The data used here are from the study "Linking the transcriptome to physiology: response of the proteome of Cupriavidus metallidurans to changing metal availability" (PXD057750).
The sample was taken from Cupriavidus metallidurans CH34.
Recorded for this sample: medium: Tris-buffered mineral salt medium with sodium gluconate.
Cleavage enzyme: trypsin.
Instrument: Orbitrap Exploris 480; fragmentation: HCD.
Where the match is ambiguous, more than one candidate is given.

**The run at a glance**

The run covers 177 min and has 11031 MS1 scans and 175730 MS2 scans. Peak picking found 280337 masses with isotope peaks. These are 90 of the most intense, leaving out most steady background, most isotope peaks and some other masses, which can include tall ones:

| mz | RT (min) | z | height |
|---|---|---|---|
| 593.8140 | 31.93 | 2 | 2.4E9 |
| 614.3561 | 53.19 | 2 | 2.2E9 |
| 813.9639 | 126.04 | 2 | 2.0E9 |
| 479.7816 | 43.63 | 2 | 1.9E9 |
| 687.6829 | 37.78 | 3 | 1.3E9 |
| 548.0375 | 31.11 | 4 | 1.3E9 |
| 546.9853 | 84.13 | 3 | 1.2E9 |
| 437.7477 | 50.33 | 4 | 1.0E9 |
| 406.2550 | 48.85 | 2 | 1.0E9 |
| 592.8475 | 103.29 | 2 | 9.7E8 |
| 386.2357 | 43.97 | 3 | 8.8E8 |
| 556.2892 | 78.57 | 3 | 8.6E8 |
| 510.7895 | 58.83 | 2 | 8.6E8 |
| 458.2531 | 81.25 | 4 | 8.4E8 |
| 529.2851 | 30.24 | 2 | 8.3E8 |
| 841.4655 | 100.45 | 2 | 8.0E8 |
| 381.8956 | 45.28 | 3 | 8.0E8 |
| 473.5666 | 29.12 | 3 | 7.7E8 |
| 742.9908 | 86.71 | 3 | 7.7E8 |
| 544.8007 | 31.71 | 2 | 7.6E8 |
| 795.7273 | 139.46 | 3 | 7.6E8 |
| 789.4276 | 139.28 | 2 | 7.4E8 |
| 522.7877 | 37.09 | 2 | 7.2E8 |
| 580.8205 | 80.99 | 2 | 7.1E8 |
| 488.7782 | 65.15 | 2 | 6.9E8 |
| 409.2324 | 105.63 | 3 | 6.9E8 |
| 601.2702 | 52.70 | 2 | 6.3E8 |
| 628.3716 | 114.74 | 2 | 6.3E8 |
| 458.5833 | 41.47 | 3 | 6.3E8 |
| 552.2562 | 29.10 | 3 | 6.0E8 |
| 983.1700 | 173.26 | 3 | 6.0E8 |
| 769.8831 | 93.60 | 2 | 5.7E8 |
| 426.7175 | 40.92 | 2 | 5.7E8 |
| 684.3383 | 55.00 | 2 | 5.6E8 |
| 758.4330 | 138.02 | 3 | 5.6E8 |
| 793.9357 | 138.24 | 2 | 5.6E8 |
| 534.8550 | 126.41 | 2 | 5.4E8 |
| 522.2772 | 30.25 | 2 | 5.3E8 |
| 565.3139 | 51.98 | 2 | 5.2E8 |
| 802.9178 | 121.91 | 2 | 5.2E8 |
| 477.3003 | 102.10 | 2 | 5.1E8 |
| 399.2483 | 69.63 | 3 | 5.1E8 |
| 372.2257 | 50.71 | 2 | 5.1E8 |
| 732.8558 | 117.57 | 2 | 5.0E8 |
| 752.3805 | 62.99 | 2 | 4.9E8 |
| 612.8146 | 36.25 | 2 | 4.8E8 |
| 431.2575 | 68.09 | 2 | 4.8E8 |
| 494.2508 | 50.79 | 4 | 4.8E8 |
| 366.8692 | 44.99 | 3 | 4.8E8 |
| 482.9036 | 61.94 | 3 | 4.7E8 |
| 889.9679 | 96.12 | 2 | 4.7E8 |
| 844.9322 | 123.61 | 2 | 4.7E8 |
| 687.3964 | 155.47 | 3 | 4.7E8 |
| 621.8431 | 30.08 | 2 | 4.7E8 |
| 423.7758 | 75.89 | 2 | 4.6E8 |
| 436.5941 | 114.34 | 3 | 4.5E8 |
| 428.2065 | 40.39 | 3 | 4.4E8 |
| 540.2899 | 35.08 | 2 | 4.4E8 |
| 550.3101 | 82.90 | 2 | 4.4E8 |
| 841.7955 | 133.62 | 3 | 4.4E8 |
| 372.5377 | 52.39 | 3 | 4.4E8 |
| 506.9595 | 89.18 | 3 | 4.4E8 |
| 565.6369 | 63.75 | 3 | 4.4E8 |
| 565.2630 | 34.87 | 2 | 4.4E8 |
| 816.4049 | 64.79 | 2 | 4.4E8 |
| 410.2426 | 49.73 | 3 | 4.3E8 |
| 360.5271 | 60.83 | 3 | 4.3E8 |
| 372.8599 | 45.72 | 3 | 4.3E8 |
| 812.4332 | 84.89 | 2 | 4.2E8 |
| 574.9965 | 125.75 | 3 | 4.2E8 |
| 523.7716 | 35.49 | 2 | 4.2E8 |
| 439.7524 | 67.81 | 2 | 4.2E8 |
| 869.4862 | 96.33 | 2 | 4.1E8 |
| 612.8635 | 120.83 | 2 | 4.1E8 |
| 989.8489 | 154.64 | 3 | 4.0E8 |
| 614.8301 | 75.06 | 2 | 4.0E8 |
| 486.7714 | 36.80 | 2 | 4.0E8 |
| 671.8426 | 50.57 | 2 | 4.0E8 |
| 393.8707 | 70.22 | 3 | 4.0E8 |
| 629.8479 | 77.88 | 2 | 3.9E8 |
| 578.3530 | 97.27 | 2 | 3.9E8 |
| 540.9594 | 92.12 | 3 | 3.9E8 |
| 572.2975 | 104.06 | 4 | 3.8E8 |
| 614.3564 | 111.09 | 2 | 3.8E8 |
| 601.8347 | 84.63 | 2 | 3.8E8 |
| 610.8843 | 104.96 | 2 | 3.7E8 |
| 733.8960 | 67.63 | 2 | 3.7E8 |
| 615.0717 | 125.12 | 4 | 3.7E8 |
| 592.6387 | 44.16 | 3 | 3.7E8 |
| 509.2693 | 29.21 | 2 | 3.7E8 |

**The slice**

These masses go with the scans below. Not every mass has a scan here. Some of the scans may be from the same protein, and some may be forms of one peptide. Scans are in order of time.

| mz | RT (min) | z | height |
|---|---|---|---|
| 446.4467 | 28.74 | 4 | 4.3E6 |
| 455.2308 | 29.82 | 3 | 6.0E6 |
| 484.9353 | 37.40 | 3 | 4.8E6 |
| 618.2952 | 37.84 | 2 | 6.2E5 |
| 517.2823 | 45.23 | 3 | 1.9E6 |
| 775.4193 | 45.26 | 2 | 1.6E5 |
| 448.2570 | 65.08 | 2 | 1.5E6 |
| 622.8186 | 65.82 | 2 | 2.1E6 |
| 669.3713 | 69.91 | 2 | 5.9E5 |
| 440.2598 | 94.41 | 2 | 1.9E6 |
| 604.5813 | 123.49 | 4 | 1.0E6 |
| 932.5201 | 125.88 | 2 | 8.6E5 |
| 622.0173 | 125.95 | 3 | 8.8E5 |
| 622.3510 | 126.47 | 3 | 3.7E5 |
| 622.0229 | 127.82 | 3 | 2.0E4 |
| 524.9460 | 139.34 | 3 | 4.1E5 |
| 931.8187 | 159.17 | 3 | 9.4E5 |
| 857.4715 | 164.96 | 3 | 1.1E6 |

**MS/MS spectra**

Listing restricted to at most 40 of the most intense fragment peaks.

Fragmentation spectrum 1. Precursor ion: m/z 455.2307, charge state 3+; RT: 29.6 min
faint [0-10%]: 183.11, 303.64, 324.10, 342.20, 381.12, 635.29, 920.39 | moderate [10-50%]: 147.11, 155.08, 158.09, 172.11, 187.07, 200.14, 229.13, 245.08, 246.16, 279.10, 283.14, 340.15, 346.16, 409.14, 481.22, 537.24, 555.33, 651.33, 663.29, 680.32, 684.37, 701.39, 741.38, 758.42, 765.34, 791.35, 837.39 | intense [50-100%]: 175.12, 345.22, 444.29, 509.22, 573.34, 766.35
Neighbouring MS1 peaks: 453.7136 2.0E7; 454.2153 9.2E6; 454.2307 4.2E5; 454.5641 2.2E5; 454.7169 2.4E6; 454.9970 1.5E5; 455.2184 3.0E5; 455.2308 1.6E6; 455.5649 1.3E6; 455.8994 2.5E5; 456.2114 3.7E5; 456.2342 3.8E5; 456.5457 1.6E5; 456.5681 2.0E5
First choice: KGC[Carbamidomethyl]YPGQEVVAR
Confidence: very strong
Peak identities: [(155.08, "internal PG"), (158.09, "y1-NH3"), (175.12, "y1"), (229.13, "y2-NH3"), (246.16, "y2"), (283.14, "internal PGQ"), (303.64, "b5^2"), (324.10, "internal C[Carbamidomethyl]Y"), (342.20, "y6-H2O^2"), (345.22, "y3"), (346.16, "b3"), (381.12, "internal GC[Carbamidomethyl]Y"), (444.29, "y4"), (481.22, "a4"), (509.22, "b4"), (555.33, "y5-H2O"), (573.34, "y5"), (663.29, "b6"), (684.37, "y6-NH3"), (701.39, "y6"), (741.38, "y7-NH3"), (758.42, "y7"), (791.35, "b7"), (920.39, "b8")]

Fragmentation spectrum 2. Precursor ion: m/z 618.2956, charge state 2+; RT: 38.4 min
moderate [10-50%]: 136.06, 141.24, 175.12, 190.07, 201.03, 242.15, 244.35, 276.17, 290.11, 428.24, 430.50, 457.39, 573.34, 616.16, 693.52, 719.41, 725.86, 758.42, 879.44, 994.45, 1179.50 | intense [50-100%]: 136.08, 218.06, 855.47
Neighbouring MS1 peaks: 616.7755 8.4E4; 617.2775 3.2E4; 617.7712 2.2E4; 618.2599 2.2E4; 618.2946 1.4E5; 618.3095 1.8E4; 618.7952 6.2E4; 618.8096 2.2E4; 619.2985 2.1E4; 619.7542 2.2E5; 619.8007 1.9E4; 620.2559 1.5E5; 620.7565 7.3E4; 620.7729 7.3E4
Compared with scan 1, the neutral mass is about 128.09 Da lighter. The peaks in common include scan 1's y1, y5 and y7. Moved by the same mass: scan 1's b3 to 218.06 (b2 here).
First choice: GC[Carbamidomethyl]YPGQEVVAR
Confidence: very strong
Peak identities: [(136.08, "Y immonium"), (175.12, "y1"), (190.07, "a2"), (218.06, "b2"), (428.24, "y8^2"), (573.34, "y5"), (758.42, "y7"), (855.47, "y8")]

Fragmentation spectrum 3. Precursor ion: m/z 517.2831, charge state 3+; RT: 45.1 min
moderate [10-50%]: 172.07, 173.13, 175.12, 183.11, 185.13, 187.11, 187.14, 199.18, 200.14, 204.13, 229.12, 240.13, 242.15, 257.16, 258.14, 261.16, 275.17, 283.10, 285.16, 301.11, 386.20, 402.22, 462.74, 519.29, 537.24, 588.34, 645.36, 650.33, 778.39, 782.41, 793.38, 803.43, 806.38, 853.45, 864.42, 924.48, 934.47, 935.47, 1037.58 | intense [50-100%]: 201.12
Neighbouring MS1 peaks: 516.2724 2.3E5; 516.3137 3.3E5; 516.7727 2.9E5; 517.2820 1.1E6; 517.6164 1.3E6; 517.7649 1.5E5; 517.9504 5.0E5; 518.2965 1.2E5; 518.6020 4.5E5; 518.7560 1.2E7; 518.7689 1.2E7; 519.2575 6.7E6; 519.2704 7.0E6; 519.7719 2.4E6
First choice: VEGNLLAAHQEIQK
Confidence: very strong
Peak identities: [(201.12, "a2"), (229.12, "b2"), (257.16, "y2-H2O"), (258.14, "a3"), (275.17, "y2"), (283.10, "internal EGN-H2O"), (285.16, "internal GNL"), (301.11, "internal EGN"), (462.74, "y8^2"), (519.29, "y9^2"), (645.36, "y5"), (782.41, "y6"), (853.45, "y7"), (924.48, "y8"), (1037.58, "y9")]

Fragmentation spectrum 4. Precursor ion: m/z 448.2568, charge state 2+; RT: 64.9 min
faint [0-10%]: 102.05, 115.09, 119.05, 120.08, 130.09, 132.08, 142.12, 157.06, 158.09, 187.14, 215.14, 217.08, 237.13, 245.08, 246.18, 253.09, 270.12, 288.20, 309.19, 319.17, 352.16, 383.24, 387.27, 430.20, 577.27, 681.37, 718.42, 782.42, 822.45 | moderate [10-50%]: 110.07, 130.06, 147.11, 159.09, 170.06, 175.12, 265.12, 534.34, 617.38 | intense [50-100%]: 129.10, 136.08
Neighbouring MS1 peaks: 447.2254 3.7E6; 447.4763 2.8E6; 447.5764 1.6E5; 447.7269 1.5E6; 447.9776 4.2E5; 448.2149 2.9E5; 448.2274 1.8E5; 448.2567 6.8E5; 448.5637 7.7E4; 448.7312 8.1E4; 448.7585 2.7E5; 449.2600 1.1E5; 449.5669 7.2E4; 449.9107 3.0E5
First choice: LTM[Oxidation]FVLR
Confidence: very strong
Peak identities: [(120.08, "F immonium"), (158.09, "y1-NH3"), (175.12, "y1"), (187.14, "a2"), (215.14, "b2"), (288.20, "y2"), (387.27, "y3"), (534.34, "y4"), (617.38, "y5-CH4SO"), (681.37, "y5"), (718.42, "y6-CH4SO"), (782.42, "y6")]

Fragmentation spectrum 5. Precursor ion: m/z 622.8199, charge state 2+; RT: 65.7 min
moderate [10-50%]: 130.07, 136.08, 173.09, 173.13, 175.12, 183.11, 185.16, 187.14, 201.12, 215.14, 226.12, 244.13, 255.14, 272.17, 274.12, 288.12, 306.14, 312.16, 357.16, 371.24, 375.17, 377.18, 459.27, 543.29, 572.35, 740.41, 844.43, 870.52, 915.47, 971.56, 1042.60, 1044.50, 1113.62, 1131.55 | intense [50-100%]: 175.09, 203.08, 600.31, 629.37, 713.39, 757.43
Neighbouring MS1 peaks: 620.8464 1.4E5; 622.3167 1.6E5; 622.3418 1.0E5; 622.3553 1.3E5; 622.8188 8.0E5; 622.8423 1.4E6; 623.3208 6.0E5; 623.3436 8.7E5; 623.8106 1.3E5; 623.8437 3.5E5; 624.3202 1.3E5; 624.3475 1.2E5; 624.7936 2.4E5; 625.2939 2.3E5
First choice: LSEAMLGGDVPR
Confidence: very strong
Peak identities: [(173.13, "a2"), (175.12, "y1"), (183.11, "b2-H2O"), (201.12, "b2"), (255.14, "y2-NH3"), (272.17, "y2"), (288.12, "internal SEA"), (312.16, "b3-H2O"), (371.24, "y3"), (543.29, "y5"), (600.31, "y6"), (713.39, "y7"), (844.43, "y8"), (915.47, "y9"), (1131.55, "y11")]
Probably mixed in: MAATLQGLGVQR (2+, m/z 622.84): b2 203.08, b3 274.12, b4 375.17, y4 459.27, y5 572.35, y6 629.37, y7 757.43, y8 870.52, y9 971.56, y10 1042.60

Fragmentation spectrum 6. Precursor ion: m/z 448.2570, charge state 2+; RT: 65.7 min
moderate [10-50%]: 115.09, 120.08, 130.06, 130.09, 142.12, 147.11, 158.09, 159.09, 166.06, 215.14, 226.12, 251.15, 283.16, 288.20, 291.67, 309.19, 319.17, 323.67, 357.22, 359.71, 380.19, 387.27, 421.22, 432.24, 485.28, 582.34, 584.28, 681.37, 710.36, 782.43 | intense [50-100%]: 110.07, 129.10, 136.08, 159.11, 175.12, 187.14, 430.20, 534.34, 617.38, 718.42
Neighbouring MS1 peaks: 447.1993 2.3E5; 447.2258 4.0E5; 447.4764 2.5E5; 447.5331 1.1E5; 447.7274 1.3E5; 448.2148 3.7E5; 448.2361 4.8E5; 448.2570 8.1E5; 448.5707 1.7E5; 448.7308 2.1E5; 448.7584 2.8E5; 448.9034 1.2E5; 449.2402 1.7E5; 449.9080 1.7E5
Same precursor as scan 4. Shared peaks include scan 4's b2, y1, y2, y3, y4, y5 and y6.
First choice: LTM[Oxidation]FVLR
Confidence: very strong
Peak identities: [(120.08, "F immonium"), (158.09, "y1-NH3"), (175.12, "y1"), (187.14, "a2"), (215.14, "b2"), (288.20, "y2"), (387.27, "y3"), (534.34, "y4"), (617.38, "y5-CH4SO"), (681.37, "y5"), (718.42, "y6-CH4SO"), (782.43, "y6")]

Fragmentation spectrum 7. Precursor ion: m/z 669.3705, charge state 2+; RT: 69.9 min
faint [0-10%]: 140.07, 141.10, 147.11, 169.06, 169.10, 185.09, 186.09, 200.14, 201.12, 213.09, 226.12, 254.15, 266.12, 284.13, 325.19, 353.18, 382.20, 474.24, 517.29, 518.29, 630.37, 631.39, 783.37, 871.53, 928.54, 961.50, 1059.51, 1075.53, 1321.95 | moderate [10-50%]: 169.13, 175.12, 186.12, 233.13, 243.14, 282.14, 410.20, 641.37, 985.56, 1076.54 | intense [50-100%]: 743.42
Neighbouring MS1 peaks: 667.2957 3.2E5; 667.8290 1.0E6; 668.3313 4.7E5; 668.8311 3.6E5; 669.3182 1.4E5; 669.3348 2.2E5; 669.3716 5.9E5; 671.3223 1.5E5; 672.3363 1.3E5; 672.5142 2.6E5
First choice: [Gln->pyro-Glu]-QGLAGGKPAGVLMR
Confidence: very strong
Peak identities: [(141.10, "internal PA-CO"), (169.06, "b2"), (169.10, "internal PA"), (175.12, "y1"), (186.09, "internal AGG"), (186.12, "internal GK"), (226.12, "internal PAG"), (254.15, "a3"), (282.14, "b3"), (325.19, "a4"), (353.18, "b4"), (382.20, "b9^2"), (410.20, "b5"), (743.42, "y7"), (871.53, "y8"), (928.54, "y9"), (985.56, "y10")]

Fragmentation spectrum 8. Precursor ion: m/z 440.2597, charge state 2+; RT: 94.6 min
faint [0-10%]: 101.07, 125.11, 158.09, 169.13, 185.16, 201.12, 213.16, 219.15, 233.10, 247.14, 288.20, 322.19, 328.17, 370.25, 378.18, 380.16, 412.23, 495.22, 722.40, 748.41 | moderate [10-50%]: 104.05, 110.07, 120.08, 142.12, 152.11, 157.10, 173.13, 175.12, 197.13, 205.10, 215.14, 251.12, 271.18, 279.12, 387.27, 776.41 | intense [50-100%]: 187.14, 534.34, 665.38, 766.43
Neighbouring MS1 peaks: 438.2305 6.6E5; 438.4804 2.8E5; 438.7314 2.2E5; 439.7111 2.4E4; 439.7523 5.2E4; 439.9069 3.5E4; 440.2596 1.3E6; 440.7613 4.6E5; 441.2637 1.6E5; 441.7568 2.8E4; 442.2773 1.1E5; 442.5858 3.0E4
Compared with scan 4, the neutral mass is about 15.99 Da lighter. Recurring here: that scan's b2, y1, y2, y3 and y4. Shifted by that mass: scan 4's y5 to 665.38, y6 to 766.43.
First choice: LTMFVLR
Confidence: very strong
Peak identities: [(104.05, "M immonium"), (120.08, "F immonium"), (158.09, "y1-NH3"), (175.12, "y1"), (185.16, "internal VL-CO"), (187.14, "a2"), (197.13, "b2-H2O"), (205.10, "internal TM-CO"), (213.16, "internal VL"), (215.14, "b2"), (219.15, "internal FV-CO"), (233.10, "internal TM"), (247.14, "internal FV"), (251.12, "internal MF-CO"), (271.18, "y2-NH3"), (279.12, "internal MF"), (288.20, "y2"), (328.17, "b3-H2O"), (370.25, "y3-NH3"), (378.18, "internal MFV"), (380.16, "internal TMF"), (387.27, "y3"), (534.34, "y4"), (665.38, "y5"), (748.41, "y6-H2O"), (766.43, "y6")]

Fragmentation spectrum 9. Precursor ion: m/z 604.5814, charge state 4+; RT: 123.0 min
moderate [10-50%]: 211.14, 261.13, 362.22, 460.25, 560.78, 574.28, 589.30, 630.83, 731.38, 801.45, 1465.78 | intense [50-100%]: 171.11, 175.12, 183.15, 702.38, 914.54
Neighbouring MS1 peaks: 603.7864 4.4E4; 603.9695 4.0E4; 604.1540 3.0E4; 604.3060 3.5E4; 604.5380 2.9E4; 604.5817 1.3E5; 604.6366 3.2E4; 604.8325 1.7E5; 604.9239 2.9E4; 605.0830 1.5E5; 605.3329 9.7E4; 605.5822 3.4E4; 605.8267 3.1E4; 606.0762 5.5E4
First choice: GLAPLYVVHGDEHLLVLEAVDR
Confidence: strong
Peak identities: [(171.11, "b2"), (175.12, "y1"), (183.15, "internal PL-CO"), (211.14, "internal PL"), (460.25, "y4"), (589.30, "y5"), (702.38, "y6"), (801.45, "y7"), (914.54, "y8"), (1465.78, "y13")]

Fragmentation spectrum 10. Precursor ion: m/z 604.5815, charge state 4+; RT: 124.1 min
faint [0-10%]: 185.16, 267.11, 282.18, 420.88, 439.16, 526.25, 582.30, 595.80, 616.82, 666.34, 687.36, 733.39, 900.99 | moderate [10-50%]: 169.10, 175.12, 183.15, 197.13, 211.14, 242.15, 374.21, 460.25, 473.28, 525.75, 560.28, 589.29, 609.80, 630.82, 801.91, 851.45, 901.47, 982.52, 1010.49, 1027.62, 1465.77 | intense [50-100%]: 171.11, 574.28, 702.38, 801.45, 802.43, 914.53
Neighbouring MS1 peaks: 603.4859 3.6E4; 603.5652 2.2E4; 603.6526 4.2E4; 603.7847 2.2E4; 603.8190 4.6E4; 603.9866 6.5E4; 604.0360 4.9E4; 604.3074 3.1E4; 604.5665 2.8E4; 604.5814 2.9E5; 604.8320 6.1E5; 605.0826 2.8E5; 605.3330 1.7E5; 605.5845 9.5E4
Same precursor as scan 9. The peaks in common include scan 9's b2, y1, y4, y5, y6, y7, y8 and y13.
First choice: GLAPLYVVHGDEHLLVLEAVDR
Confidence: very strong
Peak identities: [(169.10, "internal AP"), (171.11, "b2"), (175.12, "y1"), (183.15, "internal PL-CO"), (211.14, "internal PL"), (242.15, "b3"), (267.11, "internal EH"), (282.18, "internal LAP"), (374.21, "internal PLY"), (439.16, "internal HGDE"), (460.25, "y4"), (473.28, "internal PLYV"), (589.29, "y5"), (702.38, "y6"), (733.39, "y13^2"), (801.45, "y7"), (801.91, "y14^2"), (851.45, "y15^2"), (900.99, "y16^2"), (914.53, "y8"), (982.52, "y17^2"), (1027.62, "y9"), (1465.77, "y13")]

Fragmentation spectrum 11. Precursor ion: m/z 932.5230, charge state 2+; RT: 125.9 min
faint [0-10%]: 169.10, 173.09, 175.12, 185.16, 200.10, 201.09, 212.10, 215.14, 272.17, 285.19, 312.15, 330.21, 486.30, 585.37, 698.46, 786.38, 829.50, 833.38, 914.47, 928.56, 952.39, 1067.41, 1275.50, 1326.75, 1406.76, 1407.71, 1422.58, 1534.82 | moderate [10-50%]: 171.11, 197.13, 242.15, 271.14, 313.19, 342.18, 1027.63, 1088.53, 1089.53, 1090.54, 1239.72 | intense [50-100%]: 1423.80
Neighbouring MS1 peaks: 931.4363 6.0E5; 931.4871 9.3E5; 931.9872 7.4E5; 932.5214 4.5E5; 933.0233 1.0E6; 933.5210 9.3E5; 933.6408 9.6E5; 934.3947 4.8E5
First choice: AVAAQPSPDVVMLVTLPR
Confidence: very strong
Peak identities: [(171.11, "b2"), (175.12, "y1"), (197.13, "internal TL-H2O"), (200.10, "internal AQ"), (215.14, "internal TL"), (242.15, "b3"), (271.14, "internal AAQ"), (272.17, "y2"), (285.19, "a4"), (312.15, "internal PDV"), (313.19, "b4"), (486.30, "y4"), (585.37, "y5"), (698.46, "y6"), (829.50, "y7"), (928.56, "y8"), (1027.63, "y9"), (1239.72, "y11"), (1326.75, "y12"), (1406.76, "y13-NH3"), (1423.80, "y13"), (1534.82, "y14-NH3")]
Probably mixed in: EAGLYASHEMMEALDPNYQSAFAHDMLDEC[Carbamidomethyl]ER (4+, m/z 933.39): b2 201.09, y7 952.39, y8 1067.41, y10 1275.50, y11 1422.58

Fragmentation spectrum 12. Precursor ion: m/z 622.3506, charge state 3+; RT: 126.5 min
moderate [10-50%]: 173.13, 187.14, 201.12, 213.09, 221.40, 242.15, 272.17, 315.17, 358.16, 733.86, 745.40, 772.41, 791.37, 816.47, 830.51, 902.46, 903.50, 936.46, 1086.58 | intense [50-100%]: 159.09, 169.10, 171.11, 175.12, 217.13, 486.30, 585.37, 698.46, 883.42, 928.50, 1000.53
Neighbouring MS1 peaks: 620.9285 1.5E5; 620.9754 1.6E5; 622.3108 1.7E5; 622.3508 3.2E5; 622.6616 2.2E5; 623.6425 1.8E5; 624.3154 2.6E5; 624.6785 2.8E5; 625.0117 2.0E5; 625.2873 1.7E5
First choice: AVAAQPSPDVVMLVTLPR via the M+1 peak
Confidence: strong
Peak identities: [(171.11, "b2"), (175.12, "y1"), (242.15, "b3"), (272.17, "y2"), (486.30, "y4"), (585.37, "y5"), (698.46, "y6")]

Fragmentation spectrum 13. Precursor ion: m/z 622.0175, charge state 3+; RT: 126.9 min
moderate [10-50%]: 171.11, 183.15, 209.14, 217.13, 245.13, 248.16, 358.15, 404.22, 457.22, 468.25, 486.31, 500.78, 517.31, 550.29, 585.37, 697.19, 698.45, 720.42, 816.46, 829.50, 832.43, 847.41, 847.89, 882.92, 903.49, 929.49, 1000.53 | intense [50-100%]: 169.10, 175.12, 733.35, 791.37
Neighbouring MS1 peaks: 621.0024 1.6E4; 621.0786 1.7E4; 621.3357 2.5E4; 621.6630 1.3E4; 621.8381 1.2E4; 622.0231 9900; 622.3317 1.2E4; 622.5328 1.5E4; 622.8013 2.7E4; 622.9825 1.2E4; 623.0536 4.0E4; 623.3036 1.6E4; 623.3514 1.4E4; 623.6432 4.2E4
The same neutral mass as scan 11, at another charge. Recurring here: scan 11's b2, y1, y4, y5, y6 and y7.
First choice: AVAAQPSPDVVMLVTLPR
Confidence: strong
Peak identities: [(171.11, "b2"), (175.12, "y1"), (486.31, "y4"), (585.37, "y5"), (698.45, "y6"), (829.50, "y7")]

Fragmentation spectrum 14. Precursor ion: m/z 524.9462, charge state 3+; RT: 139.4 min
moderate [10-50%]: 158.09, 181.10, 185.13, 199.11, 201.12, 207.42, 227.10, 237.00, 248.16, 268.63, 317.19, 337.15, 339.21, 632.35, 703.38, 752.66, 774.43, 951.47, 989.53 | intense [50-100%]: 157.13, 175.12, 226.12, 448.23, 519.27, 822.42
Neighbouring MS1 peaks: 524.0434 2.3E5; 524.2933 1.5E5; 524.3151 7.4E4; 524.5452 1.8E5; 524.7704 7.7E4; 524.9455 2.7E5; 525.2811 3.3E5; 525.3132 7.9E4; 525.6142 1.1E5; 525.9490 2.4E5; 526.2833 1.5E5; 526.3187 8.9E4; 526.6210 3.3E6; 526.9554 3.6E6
First choice: LSMPQLEAALAMAAR
Confidence: very strong
Peak identities: [(157.13, "internal AL-CO"), (158.09, "y1-NH3"), (175.12, "y1"), (185.13, "internal AL"), (201.12, "b2"), (226.12, "internal PQ"), (317.19, "y3"), (448.23, "y4"), (519.27, "y5"), (632.35, "y6"), (703.38, "y7"), (774.43, "y8")]

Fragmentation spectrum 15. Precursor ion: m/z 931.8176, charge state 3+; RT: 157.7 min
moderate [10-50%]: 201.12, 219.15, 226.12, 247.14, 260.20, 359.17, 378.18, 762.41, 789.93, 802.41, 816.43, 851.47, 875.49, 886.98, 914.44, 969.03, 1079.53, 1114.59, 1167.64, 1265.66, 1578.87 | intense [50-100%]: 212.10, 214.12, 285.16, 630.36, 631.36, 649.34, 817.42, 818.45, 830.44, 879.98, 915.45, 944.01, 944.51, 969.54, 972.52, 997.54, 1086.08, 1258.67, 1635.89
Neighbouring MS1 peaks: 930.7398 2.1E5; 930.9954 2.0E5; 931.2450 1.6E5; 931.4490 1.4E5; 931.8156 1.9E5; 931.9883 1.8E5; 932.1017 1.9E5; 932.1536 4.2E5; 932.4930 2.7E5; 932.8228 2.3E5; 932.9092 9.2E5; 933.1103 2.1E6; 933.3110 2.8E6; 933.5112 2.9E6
First choice: IAAATQEQFVPQMINFELIGGVNFR
Confidence: weak
Peak identities: [(649.34, "y6"), (762.41, "y7"), (1265.66, "y11")]

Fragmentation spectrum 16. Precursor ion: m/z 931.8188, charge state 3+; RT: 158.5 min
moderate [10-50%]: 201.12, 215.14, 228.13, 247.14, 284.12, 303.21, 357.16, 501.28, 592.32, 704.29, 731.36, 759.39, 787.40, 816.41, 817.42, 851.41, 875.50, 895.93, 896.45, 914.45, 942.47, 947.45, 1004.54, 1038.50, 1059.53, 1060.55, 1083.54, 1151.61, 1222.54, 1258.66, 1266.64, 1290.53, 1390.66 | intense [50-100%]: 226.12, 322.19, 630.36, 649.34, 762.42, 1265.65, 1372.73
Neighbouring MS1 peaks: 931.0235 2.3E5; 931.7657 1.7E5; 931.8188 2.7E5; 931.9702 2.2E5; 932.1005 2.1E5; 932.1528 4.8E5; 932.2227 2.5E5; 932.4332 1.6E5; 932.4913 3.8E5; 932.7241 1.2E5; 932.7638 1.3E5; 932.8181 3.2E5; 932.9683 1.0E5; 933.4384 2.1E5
First choice: IAAATQEQFVPQMINFELIGGVNFR
Confidence: strong
Peak identities: [(228.13, "internal IGG"), (322.19, "y2"), (357.16, "internal PQM"), (592.32, "y5"), (649.34, "y6"), (762.42, "y7"), (875.50, "y8"), (942.47, "b9-H2O"), (1004.54, "y9"), (1059.53, "b10"), (1151.61, "y10"), (1265.65, "y11"), (1266.64, "b12-H2O")]

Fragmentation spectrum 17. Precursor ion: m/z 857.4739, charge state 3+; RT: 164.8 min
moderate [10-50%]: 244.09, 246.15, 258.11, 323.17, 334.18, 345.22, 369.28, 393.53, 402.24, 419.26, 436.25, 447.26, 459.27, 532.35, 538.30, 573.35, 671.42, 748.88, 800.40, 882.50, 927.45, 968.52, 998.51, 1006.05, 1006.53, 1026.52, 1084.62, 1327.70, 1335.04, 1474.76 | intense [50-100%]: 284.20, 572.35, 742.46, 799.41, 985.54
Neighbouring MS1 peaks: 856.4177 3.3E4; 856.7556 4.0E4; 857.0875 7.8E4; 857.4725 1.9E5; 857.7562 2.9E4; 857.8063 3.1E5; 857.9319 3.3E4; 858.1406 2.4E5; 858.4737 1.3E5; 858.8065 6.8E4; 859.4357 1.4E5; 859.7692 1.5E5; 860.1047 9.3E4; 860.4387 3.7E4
First choice: LGLLYPPGALTFDQVQDAVLNVAR
Confidence: very strong
Peak identities: [(244.09, "internal DQ"), (246.15, "y2"), (284.20, "b3"), (323.17, "internal PPGA"), (345.22, "y3"), (436.25, "internal PPGAL"), (447.26, "internal GLLY"), (459.27, "y4"), (572.35, "y5"), (671.42, "y6"), (742.46, "y7"), (882.50, "b9"), (968.52, "y9-NH3"), (985.54, "y9"), (1006.05, "y19^2"), (1084.62, "y10"), (1327.70, "y12"), (1474.76, "y13")]

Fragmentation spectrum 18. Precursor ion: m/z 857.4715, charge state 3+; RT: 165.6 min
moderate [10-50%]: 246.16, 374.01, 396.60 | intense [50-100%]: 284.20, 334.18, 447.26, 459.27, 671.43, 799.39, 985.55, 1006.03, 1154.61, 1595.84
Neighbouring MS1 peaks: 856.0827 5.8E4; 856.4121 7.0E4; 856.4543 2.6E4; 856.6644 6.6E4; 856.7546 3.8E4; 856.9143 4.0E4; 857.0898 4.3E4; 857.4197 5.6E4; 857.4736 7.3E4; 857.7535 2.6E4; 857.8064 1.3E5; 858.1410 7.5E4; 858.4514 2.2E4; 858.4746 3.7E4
The same precursor as scan 17. The peaks in common include scan 17's b3, y2, y4, y6 and y9.
First choice: LGLLYPPGALTFDQVQDAVLNVAR
Confidence: strong
Peak identities: [(246.16, "y2"), (284.20, "b3"), (447.26, "internal GLLY"), (459.27, "y4"), (671.43, "y6"), (985.55, "y9"), (1006.03, "y19^2")]

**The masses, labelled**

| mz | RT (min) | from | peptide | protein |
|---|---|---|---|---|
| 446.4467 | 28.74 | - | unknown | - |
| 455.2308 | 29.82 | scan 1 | KGC[Carbamidomethyl]YPGQEVVAR | gcvT |
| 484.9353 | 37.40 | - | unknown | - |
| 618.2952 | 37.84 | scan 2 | GC[Carbamidomethyl]YPGQEVVAR | gcvT |
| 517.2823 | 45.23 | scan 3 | VEGNLLAAHQEIQK | holA |
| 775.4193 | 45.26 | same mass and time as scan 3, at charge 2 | VEGNLLAAHQEIQK | holA |
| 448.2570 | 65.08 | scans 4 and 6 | LTM[Oxidation]FVLR | gcvT |
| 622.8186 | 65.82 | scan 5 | LSEAMLGGDVPR | holA |
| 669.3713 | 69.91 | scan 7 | [Gln->pyro-Glu]-QGLAGGKPAGVLMR | holA |
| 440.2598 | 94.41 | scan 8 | LTMFVLR | gcvT |
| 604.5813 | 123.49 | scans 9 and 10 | GLAPLYVVHGDEHLLVLEAVDR | holA |
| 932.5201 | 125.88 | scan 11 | AVAAQPSPDVVMLVTLPR | holA |
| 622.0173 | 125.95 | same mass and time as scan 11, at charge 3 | AVAAQPSPDVVMLVTLPR | holA |
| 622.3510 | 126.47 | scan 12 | AVAAQPSPDVVMLVTLPR via the M+1 peak | holA |
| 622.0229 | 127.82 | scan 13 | AVAAQPSPDVVMLVTLPR | holA |
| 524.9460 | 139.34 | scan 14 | LSMPQLEAALAMAAR | holA |
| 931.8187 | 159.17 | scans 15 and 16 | IAAATQEQFVPQMINFELIGGVNFR | gcvT |
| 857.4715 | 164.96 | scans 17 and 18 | LGLLYPPGALTFDQVQDAVLNVAR | holA |

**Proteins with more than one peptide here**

- Scans 1, 2, 4, 6, 8 and 16: 4 peptides of Glycine cleavage T protein (Aminomethyl transferase) (gcvT, Q1LMB7). These scans cover residues 99-105 and 205-241 of its 336 residues. Scan 15 may belong here too.
- Scans 3, 5, 7, 9, 10, 11, 12, 13, 14, 17 and 18: 7 peptides of DNA polymerase III subunit delta (holA, Q1LJ32). These scans cover residues 19-40, 102-119, 182-219, 225-236, 270-283 and 302-316 of its 356 residues.